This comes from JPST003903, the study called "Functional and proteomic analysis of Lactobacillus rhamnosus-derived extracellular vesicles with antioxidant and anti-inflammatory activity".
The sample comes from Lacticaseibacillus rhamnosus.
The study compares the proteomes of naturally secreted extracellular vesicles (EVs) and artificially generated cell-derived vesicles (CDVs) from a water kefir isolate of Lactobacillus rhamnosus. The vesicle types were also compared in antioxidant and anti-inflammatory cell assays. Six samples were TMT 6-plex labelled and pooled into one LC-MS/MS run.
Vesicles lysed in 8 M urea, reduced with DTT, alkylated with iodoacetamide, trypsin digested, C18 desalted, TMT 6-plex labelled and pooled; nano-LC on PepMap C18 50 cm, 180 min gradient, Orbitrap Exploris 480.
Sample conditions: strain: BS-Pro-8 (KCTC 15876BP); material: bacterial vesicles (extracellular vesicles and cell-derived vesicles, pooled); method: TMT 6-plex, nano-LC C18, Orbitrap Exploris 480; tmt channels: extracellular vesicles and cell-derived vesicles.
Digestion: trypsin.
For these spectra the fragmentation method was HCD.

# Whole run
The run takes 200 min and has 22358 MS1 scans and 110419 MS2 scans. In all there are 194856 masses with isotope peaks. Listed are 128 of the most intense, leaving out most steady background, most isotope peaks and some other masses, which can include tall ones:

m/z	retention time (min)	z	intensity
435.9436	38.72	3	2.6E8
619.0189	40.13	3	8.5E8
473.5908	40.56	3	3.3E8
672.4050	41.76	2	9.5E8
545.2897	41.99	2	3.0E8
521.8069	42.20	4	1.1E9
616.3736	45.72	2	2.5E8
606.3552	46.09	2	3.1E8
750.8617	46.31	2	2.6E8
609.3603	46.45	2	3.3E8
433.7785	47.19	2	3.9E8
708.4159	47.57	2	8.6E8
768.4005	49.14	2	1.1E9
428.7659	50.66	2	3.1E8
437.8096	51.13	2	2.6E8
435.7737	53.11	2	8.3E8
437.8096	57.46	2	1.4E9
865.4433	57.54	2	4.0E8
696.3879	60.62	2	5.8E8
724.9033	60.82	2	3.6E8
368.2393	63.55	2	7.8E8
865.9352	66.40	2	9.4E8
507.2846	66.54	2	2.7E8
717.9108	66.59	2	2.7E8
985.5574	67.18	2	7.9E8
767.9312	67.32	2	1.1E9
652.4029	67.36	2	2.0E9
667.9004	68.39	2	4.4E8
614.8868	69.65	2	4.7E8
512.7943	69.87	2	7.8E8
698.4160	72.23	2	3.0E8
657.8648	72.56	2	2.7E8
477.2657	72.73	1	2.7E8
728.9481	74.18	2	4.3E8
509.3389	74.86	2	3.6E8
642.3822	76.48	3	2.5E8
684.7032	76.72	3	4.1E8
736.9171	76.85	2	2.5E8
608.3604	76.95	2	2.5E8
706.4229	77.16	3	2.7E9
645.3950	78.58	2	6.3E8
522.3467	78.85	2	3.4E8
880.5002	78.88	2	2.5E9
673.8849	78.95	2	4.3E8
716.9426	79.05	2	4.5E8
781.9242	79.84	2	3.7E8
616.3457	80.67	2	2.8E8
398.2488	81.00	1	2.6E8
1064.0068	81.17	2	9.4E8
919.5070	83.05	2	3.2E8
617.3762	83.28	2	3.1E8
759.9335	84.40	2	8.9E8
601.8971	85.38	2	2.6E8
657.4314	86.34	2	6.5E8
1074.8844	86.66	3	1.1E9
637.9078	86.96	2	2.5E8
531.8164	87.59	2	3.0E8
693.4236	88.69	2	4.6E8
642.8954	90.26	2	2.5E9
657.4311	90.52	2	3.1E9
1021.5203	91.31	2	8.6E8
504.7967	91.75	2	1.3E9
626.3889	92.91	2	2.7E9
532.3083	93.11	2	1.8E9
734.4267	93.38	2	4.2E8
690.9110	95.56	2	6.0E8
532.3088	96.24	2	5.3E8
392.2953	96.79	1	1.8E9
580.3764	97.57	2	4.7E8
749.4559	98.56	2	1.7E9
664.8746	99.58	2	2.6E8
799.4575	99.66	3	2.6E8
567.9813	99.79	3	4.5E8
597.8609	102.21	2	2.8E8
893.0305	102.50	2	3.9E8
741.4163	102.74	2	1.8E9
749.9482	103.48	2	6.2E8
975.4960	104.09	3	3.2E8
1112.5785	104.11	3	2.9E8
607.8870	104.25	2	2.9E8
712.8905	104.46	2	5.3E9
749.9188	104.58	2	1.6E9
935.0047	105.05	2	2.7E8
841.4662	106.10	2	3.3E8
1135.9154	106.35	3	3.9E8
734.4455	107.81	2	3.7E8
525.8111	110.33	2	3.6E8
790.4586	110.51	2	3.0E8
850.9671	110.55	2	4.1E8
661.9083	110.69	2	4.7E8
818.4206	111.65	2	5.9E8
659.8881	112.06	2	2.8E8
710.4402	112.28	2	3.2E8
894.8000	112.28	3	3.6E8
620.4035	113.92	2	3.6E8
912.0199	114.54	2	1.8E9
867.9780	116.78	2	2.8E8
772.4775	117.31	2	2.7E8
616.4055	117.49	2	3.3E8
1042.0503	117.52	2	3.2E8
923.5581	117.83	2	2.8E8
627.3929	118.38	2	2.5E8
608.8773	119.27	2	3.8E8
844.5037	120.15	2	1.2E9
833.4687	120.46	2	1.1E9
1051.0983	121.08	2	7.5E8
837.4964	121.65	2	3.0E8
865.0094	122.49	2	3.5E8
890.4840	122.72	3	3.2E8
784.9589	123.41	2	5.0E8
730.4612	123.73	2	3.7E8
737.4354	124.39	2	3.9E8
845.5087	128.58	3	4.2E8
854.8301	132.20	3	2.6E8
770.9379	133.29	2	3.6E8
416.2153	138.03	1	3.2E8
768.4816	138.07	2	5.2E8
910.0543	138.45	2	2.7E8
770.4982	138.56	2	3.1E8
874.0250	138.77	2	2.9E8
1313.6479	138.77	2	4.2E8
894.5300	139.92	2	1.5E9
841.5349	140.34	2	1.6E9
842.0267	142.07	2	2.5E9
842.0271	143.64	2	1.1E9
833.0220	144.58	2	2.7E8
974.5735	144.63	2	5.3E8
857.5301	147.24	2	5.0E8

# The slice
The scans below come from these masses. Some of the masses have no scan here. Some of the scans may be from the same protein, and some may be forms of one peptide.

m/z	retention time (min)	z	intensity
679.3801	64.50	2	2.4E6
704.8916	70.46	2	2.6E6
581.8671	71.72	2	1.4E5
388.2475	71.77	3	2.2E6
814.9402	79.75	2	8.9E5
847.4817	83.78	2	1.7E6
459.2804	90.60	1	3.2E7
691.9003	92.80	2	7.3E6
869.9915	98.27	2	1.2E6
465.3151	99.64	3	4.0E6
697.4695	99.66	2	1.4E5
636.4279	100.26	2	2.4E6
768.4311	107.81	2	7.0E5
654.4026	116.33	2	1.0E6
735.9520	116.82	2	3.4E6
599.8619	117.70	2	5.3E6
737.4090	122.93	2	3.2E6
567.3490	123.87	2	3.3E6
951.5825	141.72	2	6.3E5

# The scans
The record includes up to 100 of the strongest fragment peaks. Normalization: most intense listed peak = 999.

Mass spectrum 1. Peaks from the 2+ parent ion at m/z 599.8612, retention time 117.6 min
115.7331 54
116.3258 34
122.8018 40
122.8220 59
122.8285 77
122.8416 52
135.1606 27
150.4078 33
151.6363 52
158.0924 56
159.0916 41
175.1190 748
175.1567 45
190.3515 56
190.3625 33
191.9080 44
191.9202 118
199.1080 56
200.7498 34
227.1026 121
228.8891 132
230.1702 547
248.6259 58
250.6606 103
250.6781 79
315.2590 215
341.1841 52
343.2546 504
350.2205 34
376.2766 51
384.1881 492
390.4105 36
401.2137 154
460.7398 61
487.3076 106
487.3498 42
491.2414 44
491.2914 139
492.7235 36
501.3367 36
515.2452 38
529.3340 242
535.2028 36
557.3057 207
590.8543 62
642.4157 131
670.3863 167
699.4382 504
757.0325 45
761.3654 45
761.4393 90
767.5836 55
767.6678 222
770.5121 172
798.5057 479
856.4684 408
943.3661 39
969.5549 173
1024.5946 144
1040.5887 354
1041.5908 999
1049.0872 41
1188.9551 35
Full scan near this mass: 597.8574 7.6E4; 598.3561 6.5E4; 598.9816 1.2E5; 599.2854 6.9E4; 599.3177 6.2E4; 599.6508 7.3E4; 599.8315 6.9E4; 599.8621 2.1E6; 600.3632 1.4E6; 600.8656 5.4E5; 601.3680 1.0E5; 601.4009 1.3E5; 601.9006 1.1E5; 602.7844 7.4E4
Annotation: 158.0924: y1-NH3, 159.0916: imm. W, 175.1190: y1, 199.1080: internal PE-CO, 227.1026: internal PE, 230.1702: intact tag, 315.2590: a1, 343.2546: b1, 384.1881: y3-NH3, 401.2137: y3, 501.3367: a2, 529.3340: b2, 557.3057: y5, 590.8543: precursor-H2O²⁺, 642.4157: b3, 670.3863: y6, 699.4382: b4, 770.5121: a5, 798.5057: b5, 856.4684: y7, 1024.5946: b7
Hits:
#1 [+229.1629]-LWLGVPER, confident, 99%

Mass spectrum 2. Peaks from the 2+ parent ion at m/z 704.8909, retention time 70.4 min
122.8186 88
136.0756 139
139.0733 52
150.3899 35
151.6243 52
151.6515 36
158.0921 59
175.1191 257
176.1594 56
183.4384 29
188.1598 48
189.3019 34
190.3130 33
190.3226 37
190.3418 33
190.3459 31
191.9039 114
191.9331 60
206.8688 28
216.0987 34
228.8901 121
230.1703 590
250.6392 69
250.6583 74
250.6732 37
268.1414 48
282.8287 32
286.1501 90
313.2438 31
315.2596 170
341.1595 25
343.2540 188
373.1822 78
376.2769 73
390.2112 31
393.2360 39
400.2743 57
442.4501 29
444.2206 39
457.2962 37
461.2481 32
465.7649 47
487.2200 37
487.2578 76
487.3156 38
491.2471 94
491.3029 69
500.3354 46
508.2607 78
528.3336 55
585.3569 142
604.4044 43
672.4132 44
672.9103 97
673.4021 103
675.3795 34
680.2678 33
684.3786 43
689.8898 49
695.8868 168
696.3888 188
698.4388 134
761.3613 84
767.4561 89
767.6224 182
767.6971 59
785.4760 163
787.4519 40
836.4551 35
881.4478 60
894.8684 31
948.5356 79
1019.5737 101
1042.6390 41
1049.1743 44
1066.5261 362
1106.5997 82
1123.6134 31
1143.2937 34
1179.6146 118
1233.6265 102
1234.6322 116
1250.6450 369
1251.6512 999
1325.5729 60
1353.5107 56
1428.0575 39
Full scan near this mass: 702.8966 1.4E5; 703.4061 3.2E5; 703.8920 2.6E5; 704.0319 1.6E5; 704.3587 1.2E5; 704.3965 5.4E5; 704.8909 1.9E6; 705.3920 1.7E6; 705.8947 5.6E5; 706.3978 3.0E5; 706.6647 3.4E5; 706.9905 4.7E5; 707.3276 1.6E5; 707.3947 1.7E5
Annotation: 136.0756: imm. Y, 158.0921: y1-NH3, 175.1191: y1, 230.1703: intact tag, 286.1501: y2-NH3, 315.2596: a1, 343.2540: b1, 373.1822: y3-NH3, 390.2112: y3, 400.2743: b2, 444.2206: y4-NH3, 457.2962: b3, 461.2481: y4, 528.3336: b4, 585.3569: b5, 695.8868: precursor-H2O²⁺, 696.3888: precursor-H2O²⁺ isotope, 698.4388: b6, 767.4561: b7-H2O, 785.4760: b7, 881.4478: y8, 948.5356: b8, 1019.5737: b9, 1066.5261: y11, 1106.5997: b10
Hits:
#1 [+229.1629]-LGGAGISYASQR, confident, 99%

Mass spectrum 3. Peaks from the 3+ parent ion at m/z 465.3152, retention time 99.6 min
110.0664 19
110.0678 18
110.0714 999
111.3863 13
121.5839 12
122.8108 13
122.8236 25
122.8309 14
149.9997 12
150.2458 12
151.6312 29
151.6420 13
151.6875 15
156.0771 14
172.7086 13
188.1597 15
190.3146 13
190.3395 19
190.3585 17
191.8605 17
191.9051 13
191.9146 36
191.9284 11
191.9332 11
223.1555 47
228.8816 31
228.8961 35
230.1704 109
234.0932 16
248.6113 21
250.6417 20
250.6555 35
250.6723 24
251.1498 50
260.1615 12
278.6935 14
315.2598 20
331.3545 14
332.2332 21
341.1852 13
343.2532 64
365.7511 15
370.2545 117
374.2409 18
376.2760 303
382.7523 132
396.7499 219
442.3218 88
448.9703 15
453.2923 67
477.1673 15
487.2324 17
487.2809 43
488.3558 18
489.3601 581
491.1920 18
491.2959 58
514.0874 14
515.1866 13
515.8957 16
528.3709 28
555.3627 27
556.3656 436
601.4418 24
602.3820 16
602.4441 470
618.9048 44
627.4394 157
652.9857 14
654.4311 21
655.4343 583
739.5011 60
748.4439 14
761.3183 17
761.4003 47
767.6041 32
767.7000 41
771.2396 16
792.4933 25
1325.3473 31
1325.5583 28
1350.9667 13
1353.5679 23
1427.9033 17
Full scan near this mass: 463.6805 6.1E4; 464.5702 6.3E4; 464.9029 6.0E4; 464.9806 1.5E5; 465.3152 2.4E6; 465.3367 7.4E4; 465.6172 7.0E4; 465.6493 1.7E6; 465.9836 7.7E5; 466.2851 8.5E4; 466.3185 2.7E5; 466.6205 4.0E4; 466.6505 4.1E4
Annotation: 110.0714: imm. H, 223.1555: internal HL-CO, 230.1704: intact tag, 251.1498: internal HL, 315.2598: a1, 343.2532: b1, 370.2545: y4²⁺, 376.2760: y1, 396.7499: b5²⁺, 442.3218: b2, 453.2923: b6²⁺, 489.3601: y2, 528.3709: a3, 556.3656: b3, 602.4441: y3, 627.4394: a4, 655.4343: b4, 739.5011: y4, 792.4933: b5
Hits:
#1 [+229.1629]-IVNVHLIK[+229.1629], confident, 99%

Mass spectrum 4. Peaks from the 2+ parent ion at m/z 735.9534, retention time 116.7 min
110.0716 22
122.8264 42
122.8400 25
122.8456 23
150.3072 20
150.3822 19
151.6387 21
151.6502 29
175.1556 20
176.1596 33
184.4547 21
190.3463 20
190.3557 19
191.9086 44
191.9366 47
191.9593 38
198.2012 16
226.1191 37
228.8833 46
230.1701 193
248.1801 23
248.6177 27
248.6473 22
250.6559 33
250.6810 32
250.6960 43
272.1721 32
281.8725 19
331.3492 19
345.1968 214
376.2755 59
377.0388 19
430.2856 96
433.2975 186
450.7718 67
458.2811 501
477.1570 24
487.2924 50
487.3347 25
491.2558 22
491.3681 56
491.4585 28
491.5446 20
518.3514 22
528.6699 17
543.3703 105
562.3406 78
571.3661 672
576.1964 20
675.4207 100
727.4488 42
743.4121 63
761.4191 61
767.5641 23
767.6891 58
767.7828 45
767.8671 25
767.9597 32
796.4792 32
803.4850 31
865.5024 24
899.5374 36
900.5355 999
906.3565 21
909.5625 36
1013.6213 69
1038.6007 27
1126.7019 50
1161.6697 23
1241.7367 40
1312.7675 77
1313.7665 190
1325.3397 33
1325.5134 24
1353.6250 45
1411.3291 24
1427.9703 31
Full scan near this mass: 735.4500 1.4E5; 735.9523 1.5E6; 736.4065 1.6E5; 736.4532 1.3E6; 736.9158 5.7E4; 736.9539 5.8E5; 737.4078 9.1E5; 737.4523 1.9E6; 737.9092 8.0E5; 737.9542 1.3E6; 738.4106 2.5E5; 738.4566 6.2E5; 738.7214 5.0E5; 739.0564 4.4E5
Annotation: 226.1191: internal PQ, 230.1701: intact tag, 345.1968: b1, 376.2755: y1, 430.2856: a2, 433.2975: y2, 450.7718: y6²⁺, 458.2811: b2, 543.3703: a3, 562.3406: y3, 571.3661: b3, 675.4207: y4, 796.4792: b5, 803.4850: y5, 900.5355: y6, 909.5625: b6, 1013.6213: y7, 1038.6007: b7, 1126.7019: y8
Hits:
#1 [+229.1629]-DLIPQLEGK[+229.1629], confident, 99%

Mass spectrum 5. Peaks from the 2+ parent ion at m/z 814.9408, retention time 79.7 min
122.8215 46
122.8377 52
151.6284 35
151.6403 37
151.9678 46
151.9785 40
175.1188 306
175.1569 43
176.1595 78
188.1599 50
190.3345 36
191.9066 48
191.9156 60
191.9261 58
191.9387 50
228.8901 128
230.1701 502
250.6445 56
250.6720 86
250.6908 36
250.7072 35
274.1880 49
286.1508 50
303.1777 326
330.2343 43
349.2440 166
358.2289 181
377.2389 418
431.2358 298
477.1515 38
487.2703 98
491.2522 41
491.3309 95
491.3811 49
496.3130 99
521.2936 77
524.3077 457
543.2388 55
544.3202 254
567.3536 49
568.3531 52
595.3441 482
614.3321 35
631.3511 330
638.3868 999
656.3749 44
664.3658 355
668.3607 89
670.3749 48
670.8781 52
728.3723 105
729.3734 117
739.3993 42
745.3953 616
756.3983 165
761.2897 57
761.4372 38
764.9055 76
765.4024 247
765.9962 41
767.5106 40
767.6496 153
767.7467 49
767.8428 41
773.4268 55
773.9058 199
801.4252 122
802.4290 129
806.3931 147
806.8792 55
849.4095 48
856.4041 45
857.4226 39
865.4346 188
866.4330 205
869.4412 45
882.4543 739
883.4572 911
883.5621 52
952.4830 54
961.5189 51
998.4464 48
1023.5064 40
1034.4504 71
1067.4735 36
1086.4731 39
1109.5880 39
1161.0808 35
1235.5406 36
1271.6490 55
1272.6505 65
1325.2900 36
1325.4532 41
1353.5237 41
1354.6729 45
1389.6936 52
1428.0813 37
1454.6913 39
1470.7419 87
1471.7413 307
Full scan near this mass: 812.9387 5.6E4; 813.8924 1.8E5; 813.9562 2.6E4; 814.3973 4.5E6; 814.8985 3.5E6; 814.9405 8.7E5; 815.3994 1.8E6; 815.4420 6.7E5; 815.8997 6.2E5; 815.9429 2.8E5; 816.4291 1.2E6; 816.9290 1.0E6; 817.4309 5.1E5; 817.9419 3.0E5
Annotation: 230.1701: intact tag, 330.2343: a1, 358.2289: b1, 521.2936: b2, 668.3607: b3, 670.3749: b7²⁺, 670.8781: b7²⁺ isotope, 739.3993: b4, 756.3983: b9²⁺, 761.4372: y5, 961.5189: y7, 1271.6490: y9, 1272.6505: y9 isotope
Hits:
#1 [+229.1629]-QYFAENK[+229.1629]GDV, fairly confident, 90%

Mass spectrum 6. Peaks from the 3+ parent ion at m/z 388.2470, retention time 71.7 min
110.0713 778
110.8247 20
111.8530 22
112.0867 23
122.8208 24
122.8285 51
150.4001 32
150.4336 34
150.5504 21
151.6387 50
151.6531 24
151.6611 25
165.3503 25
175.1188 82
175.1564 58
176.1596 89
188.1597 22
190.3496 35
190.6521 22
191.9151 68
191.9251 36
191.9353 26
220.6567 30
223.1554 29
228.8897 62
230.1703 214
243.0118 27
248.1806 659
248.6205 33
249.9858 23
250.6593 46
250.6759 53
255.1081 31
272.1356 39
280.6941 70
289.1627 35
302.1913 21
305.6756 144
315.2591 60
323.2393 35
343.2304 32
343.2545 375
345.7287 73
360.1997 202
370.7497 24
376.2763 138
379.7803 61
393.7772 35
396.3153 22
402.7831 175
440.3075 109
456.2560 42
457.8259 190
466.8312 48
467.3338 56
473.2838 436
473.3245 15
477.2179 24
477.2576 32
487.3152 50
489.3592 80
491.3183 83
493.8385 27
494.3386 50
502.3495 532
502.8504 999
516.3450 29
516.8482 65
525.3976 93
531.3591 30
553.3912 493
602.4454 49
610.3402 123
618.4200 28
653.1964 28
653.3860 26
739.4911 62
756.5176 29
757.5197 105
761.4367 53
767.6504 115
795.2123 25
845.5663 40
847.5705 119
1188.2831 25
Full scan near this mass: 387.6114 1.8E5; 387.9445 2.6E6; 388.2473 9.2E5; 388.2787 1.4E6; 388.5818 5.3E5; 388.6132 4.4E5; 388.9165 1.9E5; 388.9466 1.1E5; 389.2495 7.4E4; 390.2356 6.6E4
Annotation: 110.0713: imm. H, 112.0867: imm. R-NH3, 175.1188: y1, 230.1703: intact tag, 272.1356: y2-NH3, 289.1627: y2, 305.6756: y5²⁺, 315.2591: a1, 343.2545: b1, 345.7287: b4²⁺, 360.1997: y3, 440.3075: b2, 456.2560: y4-NH3, 473.2838: y4, 525.3976: a3, 553.3912: b3, 610.3402: y5
Hits:
#1 [+229.1629]-IPLHLANR, confident, 99%

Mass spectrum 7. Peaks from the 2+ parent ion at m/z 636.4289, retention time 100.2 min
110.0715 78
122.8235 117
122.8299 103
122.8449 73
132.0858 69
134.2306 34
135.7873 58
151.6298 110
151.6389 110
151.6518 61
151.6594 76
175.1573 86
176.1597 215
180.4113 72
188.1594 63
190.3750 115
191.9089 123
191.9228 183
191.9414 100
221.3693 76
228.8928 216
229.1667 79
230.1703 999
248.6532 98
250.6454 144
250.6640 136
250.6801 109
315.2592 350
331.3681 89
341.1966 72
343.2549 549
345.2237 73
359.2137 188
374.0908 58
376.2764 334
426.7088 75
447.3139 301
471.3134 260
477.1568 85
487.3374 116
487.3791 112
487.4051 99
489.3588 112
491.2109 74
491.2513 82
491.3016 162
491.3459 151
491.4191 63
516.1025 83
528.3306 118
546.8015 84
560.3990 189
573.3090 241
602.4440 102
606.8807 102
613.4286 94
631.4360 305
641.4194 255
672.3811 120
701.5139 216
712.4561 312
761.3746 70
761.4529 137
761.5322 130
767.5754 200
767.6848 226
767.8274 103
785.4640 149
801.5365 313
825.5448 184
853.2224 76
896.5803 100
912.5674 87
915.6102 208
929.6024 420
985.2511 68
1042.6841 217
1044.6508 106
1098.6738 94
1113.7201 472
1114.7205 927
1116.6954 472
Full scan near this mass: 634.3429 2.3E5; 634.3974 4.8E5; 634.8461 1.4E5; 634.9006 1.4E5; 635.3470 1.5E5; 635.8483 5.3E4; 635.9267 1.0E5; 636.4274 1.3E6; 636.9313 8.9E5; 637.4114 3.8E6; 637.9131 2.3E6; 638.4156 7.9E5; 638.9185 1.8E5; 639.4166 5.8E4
Annotation: 230.1703: intact tag, 315.2592: a1, 343.2549: b1, 376.2764: y1, 447.3139: y2, 471.3134: b2, 528.3306: b3, 560.3990: y3, 613.4286: y4-H2O, 631.4360: y4, 641.4194: b4, 712.4561: b5, 801.5365: y6, 825.5448: b6, 896.5803: b7, 912.5674: y7-NH3, 929.6024: y7
Hits:
#1 [+229.1629]-IQGIAIAK[+229.1629], confident, 99%

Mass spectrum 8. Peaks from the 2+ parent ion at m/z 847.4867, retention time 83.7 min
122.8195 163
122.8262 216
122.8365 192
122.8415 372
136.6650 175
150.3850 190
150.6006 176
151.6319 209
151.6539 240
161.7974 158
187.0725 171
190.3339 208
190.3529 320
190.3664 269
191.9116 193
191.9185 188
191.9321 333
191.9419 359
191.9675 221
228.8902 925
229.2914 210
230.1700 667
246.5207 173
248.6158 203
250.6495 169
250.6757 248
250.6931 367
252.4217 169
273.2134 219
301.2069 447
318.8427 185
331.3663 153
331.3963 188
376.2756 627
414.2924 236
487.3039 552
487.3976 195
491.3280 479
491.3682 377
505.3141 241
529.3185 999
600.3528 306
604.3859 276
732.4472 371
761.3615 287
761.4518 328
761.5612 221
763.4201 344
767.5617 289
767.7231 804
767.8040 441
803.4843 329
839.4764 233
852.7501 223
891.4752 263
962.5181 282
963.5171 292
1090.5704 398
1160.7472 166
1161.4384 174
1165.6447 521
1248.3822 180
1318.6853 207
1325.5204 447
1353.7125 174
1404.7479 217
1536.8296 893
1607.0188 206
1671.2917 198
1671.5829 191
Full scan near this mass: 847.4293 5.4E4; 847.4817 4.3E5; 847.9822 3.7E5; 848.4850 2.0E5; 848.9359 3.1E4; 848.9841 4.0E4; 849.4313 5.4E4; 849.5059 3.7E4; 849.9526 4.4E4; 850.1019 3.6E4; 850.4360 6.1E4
Annotation: 230.1700: intact tag, 273.2134: a1, 301.2069: b1, 376.2756: y1, 414.2924: b2, 487.3039: y2-H2O, 505.3141: y2, 529.3185: b3, 600.3528: b4, 604.3859: y3, 732.4472: y4, 763.4201: b5, 803.4843: y5, 891.4752: b6, 962.5181: b7, 963.5171: b7 isotope, 1090.5704: b8, 1165.6447: y8, 1318.6853: b10
Hits:
#1 [+229.1629]-ALDAYQAQVEK[+229.1629], fairly confident, 90%

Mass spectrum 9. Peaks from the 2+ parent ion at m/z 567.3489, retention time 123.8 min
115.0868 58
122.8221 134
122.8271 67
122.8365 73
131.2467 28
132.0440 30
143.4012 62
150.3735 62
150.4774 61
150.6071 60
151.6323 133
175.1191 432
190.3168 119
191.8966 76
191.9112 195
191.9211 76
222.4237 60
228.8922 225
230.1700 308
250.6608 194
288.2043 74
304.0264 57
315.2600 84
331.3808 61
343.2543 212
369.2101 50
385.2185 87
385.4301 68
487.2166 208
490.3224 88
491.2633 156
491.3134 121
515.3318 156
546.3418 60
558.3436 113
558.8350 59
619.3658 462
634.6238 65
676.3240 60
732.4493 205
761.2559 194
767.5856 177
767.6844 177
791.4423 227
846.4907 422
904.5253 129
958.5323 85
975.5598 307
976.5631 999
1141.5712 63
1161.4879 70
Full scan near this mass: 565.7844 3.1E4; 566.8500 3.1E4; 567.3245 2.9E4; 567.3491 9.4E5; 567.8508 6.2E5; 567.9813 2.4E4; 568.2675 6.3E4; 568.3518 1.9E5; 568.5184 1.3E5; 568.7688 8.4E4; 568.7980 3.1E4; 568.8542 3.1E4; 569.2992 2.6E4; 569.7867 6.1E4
Annotation: 175.1191: y1, 230.1700: intact tag, 288.2043: y2, 315.2600: a1, 343.2543: b1, 385.2185: y3-NH3, 490.3224: b2, 515.3318: y4, 558.3436: precursor-H2O²⁺, 558.8350: precursor-NH3²⁺, 619.3658: b3, 732.4493: b4, 791.4423: y6, 846.4907: b5
Hits:
#1 [+229.1629]-LFEINIR, fairly confident, 85%

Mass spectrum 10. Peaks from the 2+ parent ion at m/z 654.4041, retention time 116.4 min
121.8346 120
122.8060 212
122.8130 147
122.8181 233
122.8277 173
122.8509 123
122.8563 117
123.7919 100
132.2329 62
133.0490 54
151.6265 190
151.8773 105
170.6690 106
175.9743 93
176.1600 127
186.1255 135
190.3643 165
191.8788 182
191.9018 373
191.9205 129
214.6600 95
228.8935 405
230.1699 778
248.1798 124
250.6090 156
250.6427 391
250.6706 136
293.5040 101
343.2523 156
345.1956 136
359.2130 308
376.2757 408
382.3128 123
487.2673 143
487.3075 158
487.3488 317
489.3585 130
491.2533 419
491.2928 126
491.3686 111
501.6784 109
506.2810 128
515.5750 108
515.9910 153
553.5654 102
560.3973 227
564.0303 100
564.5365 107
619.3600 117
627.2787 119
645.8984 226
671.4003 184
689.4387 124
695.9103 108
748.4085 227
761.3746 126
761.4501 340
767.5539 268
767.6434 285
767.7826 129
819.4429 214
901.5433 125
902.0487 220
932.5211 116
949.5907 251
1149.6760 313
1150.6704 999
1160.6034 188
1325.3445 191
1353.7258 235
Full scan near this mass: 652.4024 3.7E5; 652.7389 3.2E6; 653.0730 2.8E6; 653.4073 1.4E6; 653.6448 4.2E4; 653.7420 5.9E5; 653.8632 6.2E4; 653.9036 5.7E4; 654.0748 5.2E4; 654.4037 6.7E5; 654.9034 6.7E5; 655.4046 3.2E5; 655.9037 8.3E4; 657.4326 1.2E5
Annotation: 230.1699: intact tag, 359.2130: b1, 376.2757: y1, 489.3585: y2, 506.2810: b2, 560.3973: y3, 619.3600: b3, 689.4387: y4, 748.4085: b4, 819.4429: b5, 932.5211: b6, 949.5907: y6
Hits:
#1 [+229.1629]-EFLEAIK[+229.1629], confident, 99%

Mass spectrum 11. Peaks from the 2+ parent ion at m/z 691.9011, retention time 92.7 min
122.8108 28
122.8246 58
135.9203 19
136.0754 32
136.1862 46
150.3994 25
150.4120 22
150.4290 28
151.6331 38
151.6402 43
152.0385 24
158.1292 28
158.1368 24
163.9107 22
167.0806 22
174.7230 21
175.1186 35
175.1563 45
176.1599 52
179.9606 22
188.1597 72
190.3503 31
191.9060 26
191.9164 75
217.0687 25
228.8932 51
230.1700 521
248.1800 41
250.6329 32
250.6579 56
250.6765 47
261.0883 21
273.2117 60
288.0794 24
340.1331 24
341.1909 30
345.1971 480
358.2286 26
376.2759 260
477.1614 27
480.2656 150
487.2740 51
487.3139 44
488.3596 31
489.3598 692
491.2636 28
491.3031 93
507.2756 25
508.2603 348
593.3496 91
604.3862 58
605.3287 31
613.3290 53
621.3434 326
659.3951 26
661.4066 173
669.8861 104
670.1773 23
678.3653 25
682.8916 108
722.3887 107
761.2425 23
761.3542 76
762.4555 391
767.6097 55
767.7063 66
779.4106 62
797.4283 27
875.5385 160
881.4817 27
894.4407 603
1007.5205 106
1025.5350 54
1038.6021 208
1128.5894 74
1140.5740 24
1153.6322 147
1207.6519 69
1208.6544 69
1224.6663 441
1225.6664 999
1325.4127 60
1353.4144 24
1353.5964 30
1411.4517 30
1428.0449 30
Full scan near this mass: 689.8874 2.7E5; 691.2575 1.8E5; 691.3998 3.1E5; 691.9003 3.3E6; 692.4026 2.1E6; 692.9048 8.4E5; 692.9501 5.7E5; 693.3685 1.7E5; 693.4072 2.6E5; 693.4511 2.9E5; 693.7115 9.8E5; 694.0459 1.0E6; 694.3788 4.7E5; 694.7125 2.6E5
Annotation: 136.0754: imm. Y, 230.1700: intact tag, 345.1971: b1, 376.2759: y1, 480.2656: a2, 489.3598: y2, 508.2603: b2, 593.3496: a3, 604.3862: y3, 621.3434: b3, 661.4066: y4, 682.8916: precursor-H2O²⁺, 722.3887: b4, 762.4555: y5, 779.4106: b5, 875.5385: y6, 894.4407: b6, 1007.5205: b7, 1038.6021: y7
Hits:
#1 [+229.1629]-DYITGDLK[+229.1629], confident, 99%

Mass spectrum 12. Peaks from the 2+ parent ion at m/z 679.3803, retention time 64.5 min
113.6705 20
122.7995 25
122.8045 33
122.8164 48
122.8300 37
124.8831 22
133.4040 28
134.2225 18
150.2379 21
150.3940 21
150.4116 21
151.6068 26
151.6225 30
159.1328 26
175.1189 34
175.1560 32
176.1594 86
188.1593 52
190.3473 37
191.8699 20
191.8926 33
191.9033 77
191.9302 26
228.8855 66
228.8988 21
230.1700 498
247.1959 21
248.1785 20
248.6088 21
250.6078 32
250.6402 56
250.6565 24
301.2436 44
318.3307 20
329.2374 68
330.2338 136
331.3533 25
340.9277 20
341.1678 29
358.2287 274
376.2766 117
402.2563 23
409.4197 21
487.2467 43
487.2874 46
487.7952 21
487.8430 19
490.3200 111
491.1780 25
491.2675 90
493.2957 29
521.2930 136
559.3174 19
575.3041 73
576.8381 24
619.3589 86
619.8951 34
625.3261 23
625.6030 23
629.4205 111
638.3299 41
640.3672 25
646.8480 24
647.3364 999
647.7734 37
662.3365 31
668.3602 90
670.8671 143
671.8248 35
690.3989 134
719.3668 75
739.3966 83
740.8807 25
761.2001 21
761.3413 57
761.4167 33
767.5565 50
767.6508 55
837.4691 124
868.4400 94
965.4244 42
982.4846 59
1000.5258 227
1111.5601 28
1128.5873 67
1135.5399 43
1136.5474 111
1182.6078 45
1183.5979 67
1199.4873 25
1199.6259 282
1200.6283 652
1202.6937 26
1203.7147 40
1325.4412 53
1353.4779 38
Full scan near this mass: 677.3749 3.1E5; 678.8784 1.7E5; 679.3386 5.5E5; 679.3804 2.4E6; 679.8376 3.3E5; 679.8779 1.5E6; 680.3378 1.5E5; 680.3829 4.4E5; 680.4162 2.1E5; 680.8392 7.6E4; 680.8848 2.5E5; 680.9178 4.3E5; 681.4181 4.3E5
Against scan 5, the neutral mass is about 271.12 Da lighter. The peaks in common include scan 5's b1, b2, b3 and b4. Moved by the same mass: scan 5's y5 to 490.3200 (y2 here), y7 to 690.3989 (y4 here), y9 to 1000.5258 (y6 here).
Annotation: 230.1700: intact tag, 330.2338: a1, 358.2287: b1, 376.2766: y1, 490.3200: y2, 493.2957: a2, 521.2930: b2, 619.3589: y3, 640.3672: a3, 668.3602: b3, 670.8671: precursor-NH3²⁺, 690.3989: y4, 739.3966: b4, 837.4691: y5, 868.4400: b5, 982.4846: b6, 1000.5258: y6
Hits:
#1 [+229.1629]-QYFAENK[+229.1629], confident, 99%

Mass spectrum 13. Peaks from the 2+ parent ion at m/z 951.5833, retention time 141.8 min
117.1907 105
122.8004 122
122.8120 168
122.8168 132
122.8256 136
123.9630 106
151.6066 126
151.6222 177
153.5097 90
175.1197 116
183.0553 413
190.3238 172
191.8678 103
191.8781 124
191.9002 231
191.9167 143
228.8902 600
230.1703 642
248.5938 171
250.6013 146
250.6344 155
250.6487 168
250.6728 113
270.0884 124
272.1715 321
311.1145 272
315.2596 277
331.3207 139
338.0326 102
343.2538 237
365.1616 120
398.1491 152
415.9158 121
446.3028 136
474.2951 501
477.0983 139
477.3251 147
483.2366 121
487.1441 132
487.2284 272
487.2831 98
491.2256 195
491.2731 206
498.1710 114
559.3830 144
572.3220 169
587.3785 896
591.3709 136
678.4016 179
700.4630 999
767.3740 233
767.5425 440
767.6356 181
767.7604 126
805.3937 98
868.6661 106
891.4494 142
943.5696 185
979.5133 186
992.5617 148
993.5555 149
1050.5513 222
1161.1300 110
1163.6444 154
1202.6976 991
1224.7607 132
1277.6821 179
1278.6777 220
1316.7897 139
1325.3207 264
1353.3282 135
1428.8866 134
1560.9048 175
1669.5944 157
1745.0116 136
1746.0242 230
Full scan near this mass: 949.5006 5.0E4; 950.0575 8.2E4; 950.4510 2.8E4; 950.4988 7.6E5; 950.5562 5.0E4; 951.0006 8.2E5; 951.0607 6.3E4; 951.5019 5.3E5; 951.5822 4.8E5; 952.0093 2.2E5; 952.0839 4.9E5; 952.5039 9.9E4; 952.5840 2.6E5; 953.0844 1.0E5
Annotation: 230.1703: intact tag, 315.2596: a1, 343.2538: b1, 446.3028: a2, 474.2951: b2, 477.3251: y2, 559.3830: a3, 587.3785: b3, 591.3709: y3, 678.4016: y4, 700.4630: b4, 992.5617: y7, 1202.6976: y9, 1224.7607: b9
Hits:
#1 [+229.1629]-IMLLPISVQSNTK[+229.1629], confident, 99%

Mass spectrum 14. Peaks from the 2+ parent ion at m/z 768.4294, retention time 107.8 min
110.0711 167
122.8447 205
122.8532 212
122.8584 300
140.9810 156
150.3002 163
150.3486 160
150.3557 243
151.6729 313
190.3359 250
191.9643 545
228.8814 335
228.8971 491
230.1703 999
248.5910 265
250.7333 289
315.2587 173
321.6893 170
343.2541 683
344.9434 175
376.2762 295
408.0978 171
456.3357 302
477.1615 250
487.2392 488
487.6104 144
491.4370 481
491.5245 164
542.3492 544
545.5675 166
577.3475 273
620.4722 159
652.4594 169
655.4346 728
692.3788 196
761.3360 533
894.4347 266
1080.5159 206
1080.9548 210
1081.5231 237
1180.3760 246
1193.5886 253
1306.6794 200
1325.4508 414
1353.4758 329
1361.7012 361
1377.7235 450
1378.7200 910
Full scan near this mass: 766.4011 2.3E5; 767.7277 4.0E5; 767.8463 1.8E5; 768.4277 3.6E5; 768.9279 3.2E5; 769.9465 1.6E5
Annotation: 230.1703: intact tag, 315.2587: a1, 343.2541: b1, 376.2762: y1, 456.3357: b2, 577.3475: y3, 692.3788: y4, 894.4347: y6, 1080.5159: y7, 1081.5231: y7 isotope, 1193.5886: y8
Hits:
#1 [+229.1629]-LLWSDDNSK[+229.1629], confident, 99%

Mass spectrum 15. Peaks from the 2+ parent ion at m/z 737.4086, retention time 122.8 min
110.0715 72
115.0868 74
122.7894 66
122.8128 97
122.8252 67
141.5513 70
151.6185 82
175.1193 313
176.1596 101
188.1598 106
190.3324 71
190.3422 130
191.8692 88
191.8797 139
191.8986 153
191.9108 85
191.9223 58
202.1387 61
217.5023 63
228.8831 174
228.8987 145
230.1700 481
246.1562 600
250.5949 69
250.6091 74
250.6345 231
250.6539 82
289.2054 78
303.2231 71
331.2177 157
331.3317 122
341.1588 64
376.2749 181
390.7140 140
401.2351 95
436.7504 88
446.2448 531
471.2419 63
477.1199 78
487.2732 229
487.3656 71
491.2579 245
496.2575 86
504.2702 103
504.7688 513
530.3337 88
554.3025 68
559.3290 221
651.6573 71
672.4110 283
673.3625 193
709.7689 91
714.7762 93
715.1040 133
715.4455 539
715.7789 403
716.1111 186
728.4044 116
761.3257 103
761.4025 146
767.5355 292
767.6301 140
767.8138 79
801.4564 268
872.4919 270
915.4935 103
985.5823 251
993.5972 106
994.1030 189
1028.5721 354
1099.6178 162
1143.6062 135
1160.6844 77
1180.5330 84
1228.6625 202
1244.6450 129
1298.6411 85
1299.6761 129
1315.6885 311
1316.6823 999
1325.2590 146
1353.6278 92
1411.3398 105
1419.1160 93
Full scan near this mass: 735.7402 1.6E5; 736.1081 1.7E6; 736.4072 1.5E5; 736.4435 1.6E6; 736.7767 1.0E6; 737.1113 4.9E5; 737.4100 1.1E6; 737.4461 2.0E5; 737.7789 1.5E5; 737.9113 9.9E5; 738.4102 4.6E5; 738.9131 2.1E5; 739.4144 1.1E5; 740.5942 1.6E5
Annotation: 175.1193: y1, 230.1700: intact tag, 246.1562: y2, 303.2231: a1, 331.2177: b1, 446.2448: b2, 471.2419: internal DLIE, 559.3290: b3, 672.4110: b4, 673.3625: y6, 728.4044: precursor-H2O²⁺, 801.4564: b5, 872.4919: b6, 915.4935: y8, 985.5823: b7, 1028.5721: y9, 1099.6178: b8, 1143.6062: y10, 1228.6625: b9
Hits:
#1 [+229.1629]-TDLIEALNEAR, confident, 99%

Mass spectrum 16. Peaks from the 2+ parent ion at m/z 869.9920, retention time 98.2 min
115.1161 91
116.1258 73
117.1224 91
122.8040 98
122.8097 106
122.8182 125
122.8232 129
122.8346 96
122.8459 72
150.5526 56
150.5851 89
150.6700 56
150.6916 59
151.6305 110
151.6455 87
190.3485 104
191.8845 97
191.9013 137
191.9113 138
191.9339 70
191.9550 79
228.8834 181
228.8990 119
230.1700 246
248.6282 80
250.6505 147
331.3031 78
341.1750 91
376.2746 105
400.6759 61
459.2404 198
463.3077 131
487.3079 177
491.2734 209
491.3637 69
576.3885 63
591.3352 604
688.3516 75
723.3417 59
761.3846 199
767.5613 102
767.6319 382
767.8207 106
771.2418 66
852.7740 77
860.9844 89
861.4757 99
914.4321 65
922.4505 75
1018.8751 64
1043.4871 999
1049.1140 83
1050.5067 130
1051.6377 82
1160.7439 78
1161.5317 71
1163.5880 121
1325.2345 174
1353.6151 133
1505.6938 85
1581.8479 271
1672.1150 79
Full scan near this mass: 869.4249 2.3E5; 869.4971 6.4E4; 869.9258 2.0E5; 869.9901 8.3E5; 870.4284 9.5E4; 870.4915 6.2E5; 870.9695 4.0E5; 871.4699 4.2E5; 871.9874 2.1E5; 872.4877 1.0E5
Annotation: 230.1700: intact tag, 376.2746: y1, 459.2404: b2, 463.3077: y2, 576.3885: y3, 688.3516: b4, 860.9844: precursor-H2O²⁺, 861.4757: precursor-NH3²⁺, 922.4505: b6, 1050.5067: b7, 1051.6377: y7, 1163.5880: b8
Hits:
#1 [+229.1629]-NDTQSFQIISK[+229.1629], fairly confident, 90%

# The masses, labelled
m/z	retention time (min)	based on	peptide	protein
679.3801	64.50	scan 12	[+229.1629]-QYFAENK[+229.1629]	Carboxylate--amine ligase (A0A7Y7QDD5)
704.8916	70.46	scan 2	[+229.1629]-LGGAGISYASQR	Uncharacterized protein (A0A7Y7QG42)
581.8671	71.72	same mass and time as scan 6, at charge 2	[+229.1629]-IPLHLANR	Uncharacterized protein (A0A7Y7QG42)
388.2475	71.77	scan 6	[+229.1629]-IPLHLANR	Uncharacterized protein (A0A7Y7QG42)
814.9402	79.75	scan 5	[+229.1629]-QYFAENK[+229.1629]GDV	Carboxylate--amine ligase (A0A7Y7QDD5)
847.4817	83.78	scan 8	[+229.1629]-ALDAYQAQVEK[+229.1629]	Uncharacterized protein (A0A7Y7QG42)
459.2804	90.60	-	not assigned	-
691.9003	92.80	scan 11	[+229.1629]-DYITGDLK[+229.1629]	Carboxylate--amine ligase (A0A7Y7QDD5)
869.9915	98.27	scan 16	[+229.1629]-NDTQSFQIISK[+229.1629]	Uncharacterized protein (A0A7Y7QG42)
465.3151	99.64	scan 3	[+229.1629]-IVNVHLIK[+229.1629]	Carboxylate--amine ligase (A0A7Y7QDD5)
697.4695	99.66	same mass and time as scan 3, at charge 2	[+229.1629]-IVNVHLIK[+229.1629]	Carboxylate--amine ligase (A0A7Y7QDD5)
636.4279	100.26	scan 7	[+229.1629]-IQGIAIAK[+229.1629]	Uncharacterized protein (A0A7Y7QG42)
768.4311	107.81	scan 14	[+229.1629]-LLWSDDNSK[+229.1629]	Uncharacterized protein (A0A7Y7QG42)
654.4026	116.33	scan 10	[+229.1629]-EFLEAIK[+229.1629]	Carboxylate--amine ligase (A0A7Y7QDD5)
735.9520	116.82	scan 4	[+229.1629]-DLIPQLEGK[+229.1629]	Uncharacterized protein (A0A7Y7QG42)
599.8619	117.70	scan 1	[+229.1629]-LWLGVPER	Carboxylate--amine ligase (A0A7Y7QDD5)
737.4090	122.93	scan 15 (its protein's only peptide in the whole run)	[+229.1629]-TDLIEALNEAR	PTS system lactose-specific EIIA component (A0A0D6U795) (rests on one peptide)
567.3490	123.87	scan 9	[+229.1629]-LFEINIR	Carboxylate--amine ligase (A0A7Y7QDD5)
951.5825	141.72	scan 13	[+229.1629]-IMLLPISVQSNTK[+229.1629]	Uncharacterized protein (A0A7Y7QG42)

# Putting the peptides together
- Scans 1, 3, 5, 9, 10, 11 and 12: 7 peptides of Carboxylate--amine ligase (HWN39_00660, A0A7Y7QDD5). These scans cover residues 49-56, 271-277, 297-303, 325-332, 348-355 and 410-419 of its 419 residues.
- Scans 2, 4, 6, 7, 8, 13, 14 and 16: 8 peptides of Uncharacterized protein (HWN39_08075, A0A7Y7QG42). These scans cover residues 167-198, 206-213, 263-282, 300-307 and 394-406 of its 407 residues.